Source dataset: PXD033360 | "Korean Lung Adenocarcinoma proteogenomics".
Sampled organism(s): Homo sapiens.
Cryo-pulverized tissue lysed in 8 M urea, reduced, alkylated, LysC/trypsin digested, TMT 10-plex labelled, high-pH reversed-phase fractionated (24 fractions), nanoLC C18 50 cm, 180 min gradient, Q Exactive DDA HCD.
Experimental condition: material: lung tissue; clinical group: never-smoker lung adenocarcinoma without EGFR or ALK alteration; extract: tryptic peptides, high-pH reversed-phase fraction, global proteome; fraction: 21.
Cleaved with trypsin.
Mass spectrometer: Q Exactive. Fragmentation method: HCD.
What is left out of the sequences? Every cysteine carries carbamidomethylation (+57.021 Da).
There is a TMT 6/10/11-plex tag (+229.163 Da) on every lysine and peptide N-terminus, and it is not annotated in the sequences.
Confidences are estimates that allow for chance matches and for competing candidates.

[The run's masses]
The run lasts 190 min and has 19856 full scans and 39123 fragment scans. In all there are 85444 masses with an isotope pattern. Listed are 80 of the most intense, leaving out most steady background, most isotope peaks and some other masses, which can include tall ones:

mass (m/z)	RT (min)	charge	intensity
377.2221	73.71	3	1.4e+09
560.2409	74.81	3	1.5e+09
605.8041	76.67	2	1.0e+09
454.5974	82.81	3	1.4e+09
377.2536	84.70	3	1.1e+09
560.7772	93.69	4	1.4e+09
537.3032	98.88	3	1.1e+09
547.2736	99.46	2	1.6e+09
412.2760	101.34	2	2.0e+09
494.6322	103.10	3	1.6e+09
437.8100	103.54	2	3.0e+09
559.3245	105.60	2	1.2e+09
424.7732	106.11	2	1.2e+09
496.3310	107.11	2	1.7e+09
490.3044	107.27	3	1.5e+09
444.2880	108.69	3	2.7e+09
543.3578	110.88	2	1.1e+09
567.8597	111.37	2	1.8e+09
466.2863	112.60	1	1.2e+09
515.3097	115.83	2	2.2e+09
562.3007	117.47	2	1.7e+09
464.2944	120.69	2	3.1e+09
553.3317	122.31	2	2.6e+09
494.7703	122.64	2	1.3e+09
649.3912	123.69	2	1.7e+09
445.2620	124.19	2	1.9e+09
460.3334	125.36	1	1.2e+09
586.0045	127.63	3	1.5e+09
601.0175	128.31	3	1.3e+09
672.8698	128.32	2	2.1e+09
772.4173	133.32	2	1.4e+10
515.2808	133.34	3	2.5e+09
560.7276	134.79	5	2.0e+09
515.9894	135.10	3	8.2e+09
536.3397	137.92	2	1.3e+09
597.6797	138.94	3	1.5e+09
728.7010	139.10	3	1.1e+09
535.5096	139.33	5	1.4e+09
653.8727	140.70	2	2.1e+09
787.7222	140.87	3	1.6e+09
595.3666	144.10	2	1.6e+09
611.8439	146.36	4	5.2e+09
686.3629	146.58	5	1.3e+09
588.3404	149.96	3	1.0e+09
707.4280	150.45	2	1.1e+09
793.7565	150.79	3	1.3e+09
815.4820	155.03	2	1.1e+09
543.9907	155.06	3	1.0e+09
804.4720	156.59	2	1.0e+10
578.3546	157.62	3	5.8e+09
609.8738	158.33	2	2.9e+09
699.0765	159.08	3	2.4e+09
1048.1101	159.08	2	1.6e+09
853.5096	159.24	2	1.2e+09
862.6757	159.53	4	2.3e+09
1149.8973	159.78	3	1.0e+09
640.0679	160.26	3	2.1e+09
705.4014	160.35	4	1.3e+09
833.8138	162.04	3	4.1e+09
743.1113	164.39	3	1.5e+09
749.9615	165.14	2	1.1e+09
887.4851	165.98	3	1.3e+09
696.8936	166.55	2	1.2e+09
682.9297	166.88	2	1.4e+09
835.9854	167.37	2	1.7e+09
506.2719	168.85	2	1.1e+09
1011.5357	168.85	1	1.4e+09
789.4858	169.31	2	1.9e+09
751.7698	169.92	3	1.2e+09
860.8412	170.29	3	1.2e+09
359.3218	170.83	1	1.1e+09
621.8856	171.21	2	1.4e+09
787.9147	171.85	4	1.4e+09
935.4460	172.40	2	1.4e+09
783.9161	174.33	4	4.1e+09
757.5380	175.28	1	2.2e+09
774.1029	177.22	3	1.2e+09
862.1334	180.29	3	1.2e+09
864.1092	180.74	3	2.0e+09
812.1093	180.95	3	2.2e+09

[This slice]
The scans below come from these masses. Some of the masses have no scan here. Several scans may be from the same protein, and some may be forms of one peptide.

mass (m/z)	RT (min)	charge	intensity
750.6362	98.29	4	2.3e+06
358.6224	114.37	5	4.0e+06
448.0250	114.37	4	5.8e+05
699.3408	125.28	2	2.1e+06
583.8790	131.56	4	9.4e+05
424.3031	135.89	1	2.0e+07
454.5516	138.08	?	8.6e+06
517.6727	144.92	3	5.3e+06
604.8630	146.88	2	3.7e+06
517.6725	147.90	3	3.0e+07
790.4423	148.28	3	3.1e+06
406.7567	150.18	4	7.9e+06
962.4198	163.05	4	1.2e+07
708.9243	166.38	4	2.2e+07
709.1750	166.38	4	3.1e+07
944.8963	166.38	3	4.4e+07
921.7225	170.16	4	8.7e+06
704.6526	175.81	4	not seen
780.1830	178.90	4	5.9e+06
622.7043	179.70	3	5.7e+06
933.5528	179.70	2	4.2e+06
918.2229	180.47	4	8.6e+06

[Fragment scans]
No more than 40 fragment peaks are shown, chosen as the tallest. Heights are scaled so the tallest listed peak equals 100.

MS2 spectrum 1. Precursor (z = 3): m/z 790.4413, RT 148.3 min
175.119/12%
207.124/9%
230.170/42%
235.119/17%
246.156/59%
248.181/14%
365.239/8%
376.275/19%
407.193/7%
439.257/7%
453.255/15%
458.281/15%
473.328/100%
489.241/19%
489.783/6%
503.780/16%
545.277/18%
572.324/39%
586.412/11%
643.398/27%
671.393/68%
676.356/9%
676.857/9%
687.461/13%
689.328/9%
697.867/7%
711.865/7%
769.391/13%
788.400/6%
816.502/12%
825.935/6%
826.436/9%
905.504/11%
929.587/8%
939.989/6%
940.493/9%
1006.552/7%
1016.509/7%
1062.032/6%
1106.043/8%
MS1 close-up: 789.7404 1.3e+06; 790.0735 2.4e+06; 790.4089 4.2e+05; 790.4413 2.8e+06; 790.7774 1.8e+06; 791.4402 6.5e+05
Interpreted peaks: 473.328: y2, 671.393: b4, 230.170: cleaved tag, 572.324: b3, 643.398: a4, 376.275: y1, 235.119: internal PH, 503.780: b7++, 458.281: b2, 453.255: b6++, 687.461: y4, 816.502: y5, 905.504: b6, 586.412: y3, 940.493: b15-NH3++, 207.124: internal PH-CO, 676.356: y16+++, 929.587: y6, 1006.552: b7, 711.865: b11-H2O++, 939.989: b15-H2O++
Match: LDNVPHTPSSYIETLPK, 99%
From: Nucleosome assembly protein 1-like 4 (NAP1L4, Q99733)

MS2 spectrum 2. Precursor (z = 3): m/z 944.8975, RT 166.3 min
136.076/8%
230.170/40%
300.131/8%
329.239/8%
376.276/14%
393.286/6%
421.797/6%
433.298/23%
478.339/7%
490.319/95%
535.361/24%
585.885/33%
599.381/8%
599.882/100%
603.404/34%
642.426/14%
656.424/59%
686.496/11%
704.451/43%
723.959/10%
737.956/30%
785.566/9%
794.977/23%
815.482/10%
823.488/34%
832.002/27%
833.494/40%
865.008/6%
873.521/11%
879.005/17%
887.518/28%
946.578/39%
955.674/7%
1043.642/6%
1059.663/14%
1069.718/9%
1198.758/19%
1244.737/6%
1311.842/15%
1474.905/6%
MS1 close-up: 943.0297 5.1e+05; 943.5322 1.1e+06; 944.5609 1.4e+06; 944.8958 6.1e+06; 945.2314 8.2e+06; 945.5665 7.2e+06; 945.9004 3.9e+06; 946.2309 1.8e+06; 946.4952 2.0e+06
Interpreted peaks: 599.882: b7++, 490.319: y3, 656.424: b8++, 704.451: y5, 833.494: y6, 230.170: cleaved tag, 946.578: y7, 603.404: y4, 823.488: b11++, 737.956: b9++, 887.518: b12++, 535.361: b6++, 794.977: b10++, 433.298: y2, 1198.758: b7, 879.005: b12-NH3++, 1311.842: b8, 1059.663: y8, 376.276: y1, 686.496: b2, 815.482: y6-H2O, 1069.718: b6, 785.566: b3, 300.131: internal NGQ, 136.076: imm Y, 329.239: b1, 478.339: b5++, 955.674: b5, 1474.905: b9, 421.797: b4++, 393.286: b3++, 1244.737: y10
Match: VKVGLNELYNGQILETIGGK, 99%
From: Periostin (POSTN, Q15063)

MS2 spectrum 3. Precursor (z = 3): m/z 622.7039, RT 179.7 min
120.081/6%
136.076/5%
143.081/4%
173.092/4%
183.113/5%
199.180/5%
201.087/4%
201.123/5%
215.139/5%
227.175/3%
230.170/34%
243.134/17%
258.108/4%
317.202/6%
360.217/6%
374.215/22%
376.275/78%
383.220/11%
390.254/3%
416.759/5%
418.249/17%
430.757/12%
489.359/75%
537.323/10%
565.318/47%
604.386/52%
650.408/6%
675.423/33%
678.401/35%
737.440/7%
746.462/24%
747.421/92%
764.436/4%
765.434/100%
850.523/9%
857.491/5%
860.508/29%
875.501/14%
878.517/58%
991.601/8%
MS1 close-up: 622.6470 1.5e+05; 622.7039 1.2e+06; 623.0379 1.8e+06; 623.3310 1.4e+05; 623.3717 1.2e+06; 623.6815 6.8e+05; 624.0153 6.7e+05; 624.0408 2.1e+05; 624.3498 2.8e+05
Interpreted peaks: 765.434: b5, 747.421: b5-H2O, 376.275: y1, 489.359: y2, 878.517: b6, 604.386: y3, 565.318: b3, 678.401: b4, 230.170: cleaved tag, 675.423: y4, 860.508: b6-H2O, 746.462: y5, 243.134: internal LE, 418.249: b2, 875.501: y6, 537.323: a3, 850.523: a6, 991.601: b7, 737.440: a5, 650.408: a4, 317.202: b1, 120.081: imm F, 183.113: internal LS-H2O, 215.139: internal LE-CO, 857.491: y6-H2O, 199.180: internal LL-CO, 201.123: internal LS, 258.108: internal AAD, 201.087: internal EA, 173.092: internal EA-CO, 143.081: internal AA, 390.254: a2, 227.175: internal LL
Match: STFLSLLEAADLK, 99%
From: Periostin (POSTN, Q15063)

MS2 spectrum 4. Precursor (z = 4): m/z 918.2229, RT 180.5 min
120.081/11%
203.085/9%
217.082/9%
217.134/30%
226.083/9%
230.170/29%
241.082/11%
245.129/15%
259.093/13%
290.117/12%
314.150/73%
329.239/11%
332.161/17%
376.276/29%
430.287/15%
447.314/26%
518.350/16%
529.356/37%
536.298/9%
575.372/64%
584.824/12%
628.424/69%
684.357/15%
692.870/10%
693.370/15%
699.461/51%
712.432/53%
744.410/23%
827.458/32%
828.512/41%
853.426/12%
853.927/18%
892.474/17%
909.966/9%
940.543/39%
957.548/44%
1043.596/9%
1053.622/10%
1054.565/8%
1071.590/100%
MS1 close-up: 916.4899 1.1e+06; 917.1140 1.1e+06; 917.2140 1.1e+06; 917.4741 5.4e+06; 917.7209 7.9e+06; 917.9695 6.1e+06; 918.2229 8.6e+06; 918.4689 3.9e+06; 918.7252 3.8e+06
Interpreted peaks: 1071.590: b8, 314.150: internal PFS-H2O, 628.424: b4, 575.372: y4, 712.432: y5, 699.461: b5, 957.548: b7, 940.543: y7, 529.356: b3, 827.458: y6, 217.134: internal PF-CO, 376.276: y1, 230.170: cleaved tag, 447.314: y2, 853.927: y13++ M+1, 332.161: internal PFS, 518.350: y3, 245.129: internal PF, 430.287: b2, 259.093: internal EE, 290.117: internal SMA, 853.426: y13++, 120.081: imm F, 329.239: b1, 241.082: internal EE-H2O, 1053.622: y8, 217.082: internal SE, 203.085: internal MA, 1043.596: a8, 909.966: y14++, 1054.565: b8-NH3
Match: VTVVAEENPFSMAMLLSEECFILDHGAAK with an M+3 precursor, 99%
From: Scinderin (SCIN, Q9Y6U3)

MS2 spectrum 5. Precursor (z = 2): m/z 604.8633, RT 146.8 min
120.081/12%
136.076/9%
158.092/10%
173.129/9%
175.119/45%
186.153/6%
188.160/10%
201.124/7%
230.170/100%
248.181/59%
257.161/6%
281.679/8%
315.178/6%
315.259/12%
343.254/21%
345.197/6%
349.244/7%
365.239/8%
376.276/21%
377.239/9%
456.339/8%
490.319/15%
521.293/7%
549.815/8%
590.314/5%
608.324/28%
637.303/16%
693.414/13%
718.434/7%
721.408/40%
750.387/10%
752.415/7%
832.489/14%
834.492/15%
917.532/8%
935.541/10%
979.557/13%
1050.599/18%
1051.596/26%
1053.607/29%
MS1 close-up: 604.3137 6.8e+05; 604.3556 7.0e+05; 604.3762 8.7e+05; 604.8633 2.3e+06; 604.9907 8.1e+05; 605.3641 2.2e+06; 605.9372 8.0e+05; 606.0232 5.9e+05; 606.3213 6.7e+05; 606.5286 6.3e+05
Interpreted peaks: 230.170: cleaved tag, 175.119: y1, 721.408: b5, 608.324: b4, 834.492: b6, 832.489: y8, 693.414: a5, 120.081: imm F, 158.092: y1-NH3, 935.541: b7, 377.239: b1, 917.532: b7-H2O, 349.244: a1, 521.293: b3, 257.161: y2-NH3, 590.314: b4-H2O
Match: FGSSLITVR, 99%
From: Phosphatidylinositol-glycan-specific phospholipase D (GPLD1, P80108)

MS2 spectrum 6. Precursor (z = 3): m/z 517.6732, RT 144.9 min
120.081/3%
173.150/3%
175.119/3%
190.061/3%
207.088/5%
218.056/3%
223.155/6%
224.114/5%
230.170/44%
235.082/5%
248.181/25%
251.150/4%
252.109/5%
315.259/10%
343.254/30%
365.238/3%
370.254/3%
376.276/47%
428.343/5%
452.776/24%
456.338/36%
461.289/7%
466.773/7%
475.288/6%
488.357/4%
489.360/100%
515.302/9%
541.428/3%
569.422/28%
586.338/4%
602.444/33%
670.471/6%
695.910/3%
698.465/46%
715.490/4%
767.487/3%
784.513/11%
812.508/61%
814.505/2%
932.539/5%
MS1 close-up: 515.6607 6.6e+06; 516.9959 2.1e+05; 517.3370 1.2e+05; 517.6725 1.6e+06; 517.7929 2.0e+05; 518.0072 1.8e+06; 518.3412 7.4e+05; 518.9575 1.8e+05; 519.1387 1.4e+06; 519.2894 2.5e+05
Interpreted peaks: 489.360: y2, 812.508: b5, 376.276: y1, 698.465: b4, 230.170: cleaved tag, 456.338: b2, 602.444: y3, 343.254: b1, 569.422: b3, 784.513: a5, 315.259: a1, 466.773: b6-NH3++, 223.155: internal HI-CO, 475.288: b6++, 670.471: a4, 932.539: b6-NH3, 428.343: a2, 252.109: internal NH, 224.114: internal NH-CO, 251.150: internal HI, 541.428: a3, 370.254: y4++
Match: LILQ[Deamidated]NHILK, 95%
From: Periostin (POSTN, Q15063)

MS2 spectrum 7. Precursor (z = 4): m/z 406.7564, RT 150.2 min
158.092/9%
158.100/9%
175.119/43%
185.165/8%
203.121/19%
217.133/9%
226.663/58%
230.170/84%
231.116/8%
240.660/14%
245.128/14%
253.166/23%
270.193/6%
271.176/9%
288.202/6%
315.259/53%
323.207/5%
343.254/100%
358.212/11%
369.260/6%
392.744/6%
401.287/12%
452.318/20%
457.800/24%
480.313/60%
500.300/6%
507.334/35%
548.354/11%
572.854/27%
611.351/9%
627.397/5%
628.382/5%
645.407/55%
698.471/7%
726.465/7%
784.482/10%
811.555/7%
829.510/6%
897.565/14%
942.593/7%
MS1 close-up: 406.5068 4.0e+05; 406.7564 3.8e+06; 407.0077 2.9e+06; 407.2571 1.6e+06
Interpreted peaks: 343.254: b1, 230.170: cleaved tag, 480.313: b2, 645.407: y5, 315.259: a1, 175.119: y1, 507.334: y8++, 572.854: y9++, 457.800: y7++, 452.318: a2, 203.121: internal MV-CO, 245.128: internal PF, 240.660: b2++, 897.565: y7-NH3, 401.287: y3, 358.212: internal PFL, 548.354: y4, 784.482: y6-NH3, 217.133: internal PF-CO, 271.176: y2-NH3, 611.351: b3, 158.092: y1-NH3, 231.116: internal MV, 288.202: y2, 369.260: internal VLR, 500.300: internal MVLR, 270.193: y2-H2O, 392.744: y6-NH3++, 323.207: y5++, 628.382: y5-NH3
Match: LHMVLRPFLLR, 99%
From: SWI/SNF-related matrix-associated actin-dependent regulator of chromatin subfamily A member 5 (SMARCA5, O60264)

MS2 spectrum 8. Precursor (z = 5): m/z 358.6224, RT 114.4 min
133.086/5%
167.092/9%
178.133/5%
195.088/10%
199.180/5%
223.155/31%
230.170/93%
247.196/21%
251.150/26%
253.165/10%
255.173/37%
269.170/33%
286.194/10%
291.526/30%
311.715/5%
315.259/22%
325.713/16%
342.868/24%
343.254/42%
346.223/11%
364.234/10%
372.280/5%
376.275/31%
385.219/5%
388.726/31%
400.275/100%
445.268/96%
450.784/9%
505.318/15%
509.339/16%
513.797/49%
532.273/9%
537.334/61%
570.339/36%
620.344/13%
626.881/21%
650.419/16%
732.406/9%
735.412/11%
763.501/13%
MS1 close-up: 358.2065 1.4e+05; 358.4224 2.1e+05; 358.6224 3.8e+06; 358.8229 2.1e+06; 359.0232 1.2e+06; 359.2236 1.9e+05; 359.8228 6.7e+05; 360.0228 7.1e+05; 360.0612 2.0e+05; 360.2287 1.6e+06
Interpreted peaks: 400.275: b2, 445.268: y5++, 230.170: cleaved tag, 537.334: b3, 513.797: y6++, 343.254: b1, 570.339: y7++, 269.170: b3++, 223.155: internal HL-CO, 376.275: y1, 388.726: y4++, 251.150: internal HL, 342.868: y6+++, 315.259: a1, 626.881: y8++, 325.713: b4++, 509.339: a3, 650.419: b4, 505.318: y2, 763.501: b5, 620.344: y3, 195.088: internal GH, 253.165: y2++, 364.234: internal HLL, 167.092: internal GH-CO, 450.784: b6++, 385.219: internal IRD, 372.280: a2
Match: LGHLLHIRDEK, 99%
From: Phosphatidylinositol-glycan-specific phospholipase D (GPLD1, P80108)

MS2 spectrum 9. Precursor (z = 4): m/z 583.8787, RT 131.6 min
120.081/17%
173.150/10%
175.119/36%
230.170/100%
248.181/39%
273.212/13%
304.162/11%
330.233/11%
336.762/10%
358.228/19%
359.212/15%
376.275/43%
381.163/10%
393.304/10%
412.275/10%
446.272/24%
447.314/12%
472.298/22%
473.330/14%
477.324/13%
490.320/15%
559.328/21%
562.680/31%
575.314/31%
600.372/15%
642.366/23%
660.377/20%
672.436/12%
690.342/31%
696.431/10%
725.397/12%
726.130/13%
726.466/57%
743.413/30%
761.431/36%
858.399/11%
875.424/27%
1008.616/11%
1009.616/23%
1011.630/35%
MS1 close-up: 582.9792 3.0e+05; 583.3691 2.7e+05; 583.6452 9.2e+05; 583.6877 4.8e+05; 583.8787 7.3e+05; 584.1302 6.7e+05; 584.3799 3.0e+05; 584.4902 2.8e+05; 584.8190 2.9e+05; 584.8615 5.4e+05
Interpreted peaks: 230.170: cleaved tag, 376.275: y1, 600.372: b6++, 477.324: y2, 696.431: y8++
Match: KLLQEEVTKVTK, 90%
From: Periostin (POSTN, Q15063)

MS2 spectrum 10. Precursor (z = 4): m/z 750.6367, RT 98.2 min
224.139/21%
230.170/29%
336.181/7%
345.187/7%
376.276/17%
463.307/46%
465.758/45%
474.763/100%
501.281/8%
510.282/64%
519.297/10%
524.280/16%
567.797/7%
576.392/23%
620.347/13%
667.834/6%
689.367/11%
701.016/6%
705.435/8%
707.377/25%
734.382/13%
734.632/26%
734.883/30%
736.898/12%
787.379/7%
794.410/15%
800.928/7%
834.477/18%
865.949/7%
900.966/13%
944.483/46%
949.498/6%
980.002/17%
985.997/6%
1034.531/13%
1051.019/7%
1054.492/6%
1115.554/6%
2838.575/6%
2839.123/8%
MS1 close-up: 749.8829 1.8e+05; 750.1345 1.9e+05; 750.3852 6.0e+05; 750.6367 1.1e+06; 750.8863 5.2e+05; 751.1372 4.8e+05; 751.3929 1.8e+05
Interpreted peaks: 463.307: y2, 944.483: y15++, 734.883: prec-CH4SO++++ M+2, 230.170: cleaved tag, 734.632: prec-CH4SO++++ M+1, 707.377: b5, 576.392: y3, 834.477: y5, 376.276: y1, 980.002: y16++, 794.410: b6, 620.347: b4, 734.382: prec-CH4SO++++, 900.966: y14++, 736.898: y11++, 689.367: b5-H2O, 519.297: b3, 705.435: y4, 800.928: y12++, 949.498: y6
Match: TSTTSSM[Oxidation]VASAEQPRGNVDEELSK with an M+1 precursor, 90%
From: Protein phosphatase inhibitor 2 (PPP1R2, P41236)

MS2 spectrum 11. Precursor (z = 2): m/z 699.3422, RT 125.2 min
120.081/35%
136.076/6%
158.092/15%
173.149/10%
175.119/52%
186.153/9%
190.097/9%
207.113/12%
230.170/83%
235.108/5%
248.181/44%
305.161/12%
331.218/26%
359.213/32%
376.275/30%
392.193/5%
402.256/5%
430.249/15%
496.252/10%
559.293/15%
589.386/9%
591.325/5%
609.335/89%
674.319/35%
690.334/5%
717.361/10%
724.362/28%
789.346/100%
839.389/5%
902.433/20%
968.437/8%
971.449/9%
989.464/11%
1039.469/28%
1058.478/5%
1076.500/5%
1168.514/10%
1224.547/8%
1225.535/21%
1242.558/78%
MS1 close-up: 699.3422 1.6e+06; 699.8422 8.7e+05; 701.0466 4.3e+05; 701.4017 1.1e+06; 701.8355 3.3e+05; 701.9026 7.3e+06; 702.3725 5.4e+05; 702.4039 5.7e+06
Interpreted peaks: 789.346: b5, 609.335: y5, 230.170: cleaved tag, 175.119: y1, 674.319: b4, 120.081: imm F, 359.213: b1, 1039.469: y9, 724.362: y6, 331.218: a1, 902.433: b6, 158.092: y1-NH3, 430.249: b2, 559.293: b3, 305.161: y2-NH3, 207.113: internal SF-CO, 989.464: b7, 496.252: y4, 971.449: b7-H2O, 968.437: y8, 591.325: y5-H2O, 402.256: a2, 690.334: prec-H2O++, 839.389: y7, 235.108: internal SF, 1076.500: b8, 1058.478: b8-H2O, 392.193: y3-NH3
Match: EAEDDLSSFR, 99%
From: Periostin (POSTN, Q15063)

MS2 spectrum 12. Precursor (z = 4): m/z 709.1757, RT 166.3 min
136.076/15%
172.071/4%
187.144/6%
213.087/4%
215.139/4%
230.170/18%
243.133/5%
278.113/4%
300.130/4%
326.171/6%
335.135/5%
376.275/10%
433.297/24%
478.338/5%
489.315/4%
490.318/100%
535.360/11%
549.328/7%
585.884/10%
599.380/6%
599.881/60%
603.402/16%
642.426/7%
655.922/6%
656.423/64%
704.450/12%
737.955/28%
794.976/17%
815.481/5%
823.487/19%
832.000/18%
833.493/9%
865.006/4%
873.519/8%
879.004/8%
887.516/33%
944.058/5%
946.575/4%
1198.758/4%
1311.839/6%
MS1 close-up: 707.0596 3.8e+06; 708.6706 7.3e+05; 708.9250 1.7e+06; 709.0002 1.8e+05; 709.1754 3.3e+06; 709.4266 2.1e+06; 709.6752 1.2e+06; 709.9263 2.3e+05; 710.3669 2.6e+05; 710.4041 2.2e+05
Interpreted peaks: 490.318: y3, 656.423: b8++, 599.881: b7++, 887.516: b12++, 737.955: b9++, 433.297: y2, 823.487: b11++, 230.170: cleaved tag, 794.976: b10++, 603.402: y4, 136.076: imm Y, 704.450: y5, 535.360: b6++, 376.275: y1, 833.493: y6, 879.004: b12-NH3++, 187.144: internal TI-CO, 1311.839: b8, 243.133: internal EL, 335.135: internal YNG, 478.338: b5++, 944.058: b13++, 815.481: y6-H2O, 1198.758: b7, 278.113: internal YN, 300.130: internal NGQ, 172.071: internal NG, 215.139: internal TI, 946.575: y7
Match: VKVGLNELYNGQILETIGGK with an M+1 precursor, 99%
From: Periostin (POSTN, Q15063)

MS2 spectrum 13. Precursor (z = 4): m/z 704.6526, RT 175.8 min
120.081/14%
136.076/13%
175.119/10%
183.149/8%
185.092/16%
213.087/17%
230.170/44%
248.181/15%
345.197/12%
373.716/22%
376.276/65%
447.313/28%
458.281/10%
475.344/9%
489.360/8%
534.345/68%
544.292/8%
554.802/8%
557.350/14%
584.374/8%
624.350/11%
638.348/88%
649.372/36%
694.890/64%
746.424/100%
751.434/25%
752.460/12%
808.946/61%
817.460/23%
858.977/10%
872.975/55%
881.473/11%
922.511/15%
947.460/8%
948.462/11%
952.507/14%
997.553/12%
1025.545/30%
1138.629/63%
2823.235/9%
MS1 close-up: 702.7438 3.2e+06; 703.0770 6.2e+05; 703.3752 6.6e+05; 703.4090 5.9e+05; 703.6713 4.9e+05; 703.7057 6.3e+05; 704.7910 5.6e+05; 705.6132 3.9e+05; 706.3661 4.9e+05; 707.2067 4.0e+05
Interpreted peaks: none made
Match: no peptide assigned

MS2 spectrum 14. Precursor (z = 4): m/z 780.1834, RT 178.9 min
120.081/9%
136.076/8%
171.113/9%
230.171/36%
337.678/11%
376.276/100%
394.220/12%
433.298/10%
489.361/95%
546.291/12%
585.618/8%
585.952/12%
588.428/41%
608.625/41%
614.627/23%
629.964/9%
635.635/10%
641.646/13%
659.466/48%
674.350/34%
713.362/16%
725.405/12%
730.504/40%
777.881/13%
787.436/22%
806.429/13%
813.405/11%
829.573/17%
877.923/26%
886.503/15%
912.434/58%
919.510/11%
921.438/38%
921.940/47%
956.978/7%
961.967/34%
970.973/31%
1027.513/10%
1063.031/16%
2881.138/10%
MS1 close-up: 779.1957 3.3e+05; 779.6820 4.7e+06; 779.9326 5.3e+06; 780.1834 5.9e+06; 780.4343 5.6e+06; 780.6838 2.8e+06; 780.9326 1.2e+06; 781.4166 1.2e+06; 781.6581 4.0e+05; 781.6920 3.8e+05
Interpreted peaks: 376.276: y1, 489.361: y2, 659.466: y4, 588.428: y3, 730.504: y5, 230.171: cleaved tag, 674.350: b4, 787.436: b5, 829.573: y6, 886.503: b6, 546.291: b3, 120.081: imm F, 171.113: internal AV
Match: NAMQIVGFM[Oxidation]DHEAESVLAVVAAVLK with an M+1 precursor, 90%
From: Unconventional myosin-Ib (MYO1B, O43795)

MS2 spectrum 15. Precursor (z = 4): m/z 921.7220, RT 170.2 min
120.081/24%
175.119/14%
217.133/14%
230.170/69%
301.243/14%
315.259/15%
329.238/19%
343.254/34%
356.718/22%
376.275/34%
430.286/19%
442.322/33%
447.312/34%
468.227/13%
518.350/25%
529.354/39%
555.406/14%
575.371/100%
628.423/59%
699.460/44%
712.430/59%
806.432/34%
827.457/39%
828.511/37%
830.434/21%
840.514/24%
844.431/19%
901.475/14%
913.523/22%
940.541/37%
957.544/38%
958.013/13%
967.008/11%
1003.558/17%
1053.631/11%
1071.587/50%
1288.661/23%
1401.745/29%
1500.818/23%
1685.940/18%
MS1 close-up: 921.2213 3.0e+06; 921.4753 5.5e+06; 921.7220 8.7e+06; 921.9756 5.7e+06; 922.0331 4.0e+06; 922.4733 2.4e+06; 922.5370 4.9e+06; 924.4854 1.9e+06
Interpreted peaks: 575.371: y4, 230.170: cleaved tag, 712.430: y5, 628.423: b4, 1071.587: b8, 699.460: b5, 529.354: b3, 827.457: y6, 957.544: b7, 940.541: y7, 376.275: y1, 447.312: y2, 518.350: y3, 120.081: imm F, 356.718: y5++, 430.286: b2, 329.238: b1, 301.243: a1, 1053.631: y8
Match: VTVVAEENPFSMAM[Oxidation]LLSEECFILDHGAAK with an M+1 precursor, 45%; or VTVVAEENPFSM[Oxidation]AMLLSEECFILDHGAAK with an M+1 precursor, 45%; or VTVVAEENP[Oxidation]FSMAMLLSEECFILDHGAAK with an M+1 precursor, 10%
The fragments leave the site open.
From: Scinderin (SCIN, Q9Y6U3)

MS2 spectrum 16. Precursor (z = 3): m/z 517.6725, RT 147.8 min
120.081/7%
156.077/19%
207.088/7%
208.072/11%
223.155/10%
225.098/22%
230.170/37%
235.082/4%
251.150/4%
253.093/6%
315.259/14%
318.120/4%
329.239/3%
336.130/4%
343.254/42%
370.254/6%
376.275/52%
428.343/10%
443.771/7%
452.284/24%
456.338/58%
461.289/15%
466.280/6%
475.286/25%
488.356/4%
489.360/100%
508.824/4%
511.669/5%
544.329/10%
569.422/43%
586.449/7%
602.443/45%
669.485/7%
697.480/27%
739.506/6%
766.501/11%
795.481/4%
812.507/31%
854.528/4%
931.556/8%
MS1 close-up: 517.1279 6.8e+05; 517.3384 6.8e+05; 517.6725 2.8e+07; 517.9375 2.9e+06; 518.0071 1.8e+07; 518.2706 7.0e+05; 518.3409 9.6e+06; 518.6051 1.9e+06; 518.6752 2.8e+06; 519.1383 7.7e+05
The same precursor as scan 6, but 3 min later. A modification may sit on another residue here, which would move the fragments between the two sites. Recurring here: scan 6's b2, b3, b5, b6++, y1, y2, y3 and y4++.
Interpreted peaks: 489.360: y2, 456.338: b2, 376.275: y1, 602.443: y3, 569.422: b3, 343.254: b1, 230.170: cleaved tag, 812.507: b5, 697.480: b4, 475.286: b6++, 225.098: internal N[Deamidated]H-CO, 315.259: a1, 223.155: internal HI-CO, 428.343: a2, 931.556: b6-H2O, 669.485: a4, 370.254: y4++, 253.093: internal N[Deamidated]H, 466.280: b6-H2O++, 739.506: y4, 511.669: prec-H2O+++, 854.528: y5, 251.150: internal HI, 795.481: b5-NH3
Match: LILQN[Deamidated]HILK, 99%
From: Periostin (POSTN, Q15063)

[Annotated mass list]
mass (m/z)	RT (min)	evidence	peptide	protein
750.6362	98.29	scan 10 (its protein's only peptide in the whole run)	TSTTSSM[Oxidation]VASAEQPRGNVDEELSK with an M+1 precursor	PPP1R2 (rests on one peptide)
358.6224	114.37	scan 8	LGHLLHIRDEK	GPLD1
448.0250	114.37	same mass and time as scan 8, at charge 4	LGHLLHIRDEK	GPLD1
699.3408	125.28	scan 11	EAEDDLSSFR	POSTN
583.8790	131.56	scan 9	KLLQEEVTKVTK	POSTN
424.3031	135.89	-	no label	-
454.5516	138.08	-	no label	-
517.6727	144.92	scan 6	LILQ[Deamidated]NHILK	POSTN
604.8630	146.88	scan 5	FGSSLITVR	GPLD1
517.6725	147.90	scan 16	LILQN[Deamidated]HILK	POSTN
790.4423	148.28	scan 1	LDNVPHTPSSYIETLPK	NAP1L4
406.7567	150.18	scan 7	LHMVLRPFLLR	SMARCA5
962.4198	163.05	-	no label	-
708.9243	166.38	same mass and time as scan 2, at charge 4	VKVGLNELYNGQILETIGGK	POSTN
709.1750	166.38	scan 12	VKVGLNELYNGQILETIGGK with an M+1 precursor	POSTN
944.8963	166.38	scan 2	VKVGLNELYNGQILETIGGK	POSTN
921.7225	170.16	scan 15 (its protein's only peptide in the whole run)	VTVVAEENPFSMAM[Oxidation]LLSEECFILDHGAAK with an M+1 precursor (site uncertain)	SCIN (rests on one peptide)
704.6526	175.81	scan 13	no label	-
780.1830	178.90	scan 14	NAMQIVGFM[Oxidation]DHEAESVLAVVAAVLK with an M+1 precursor	MYO1B
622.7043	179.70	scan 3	STFLSLLEAADLK	POSTN
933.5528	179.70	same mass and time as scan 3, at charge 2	STFLSLLEAADLK	POSTN
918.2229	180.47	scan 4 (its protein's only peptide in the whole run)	VTVVAEENPFSMAMLLSEECFILDHGAAK with an M+3 precursor	SCIN (rests on one peptide)

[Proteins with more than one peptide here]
- Scans 2, 3, 6, 9, 11, 12 and 16: 5 peptides of Periostin (POSTN, Q15063). These scans cover residues 242-251, 427-455, 510-522 and 778-789 of its 836 residues.
- Scans 5 and 8: 2 peptides of Phosphatidylinositol-glycan-specific phospholipase D (GPLD1, P80108). These scans cover residues 608-618 and 800-808 of its 840 residues.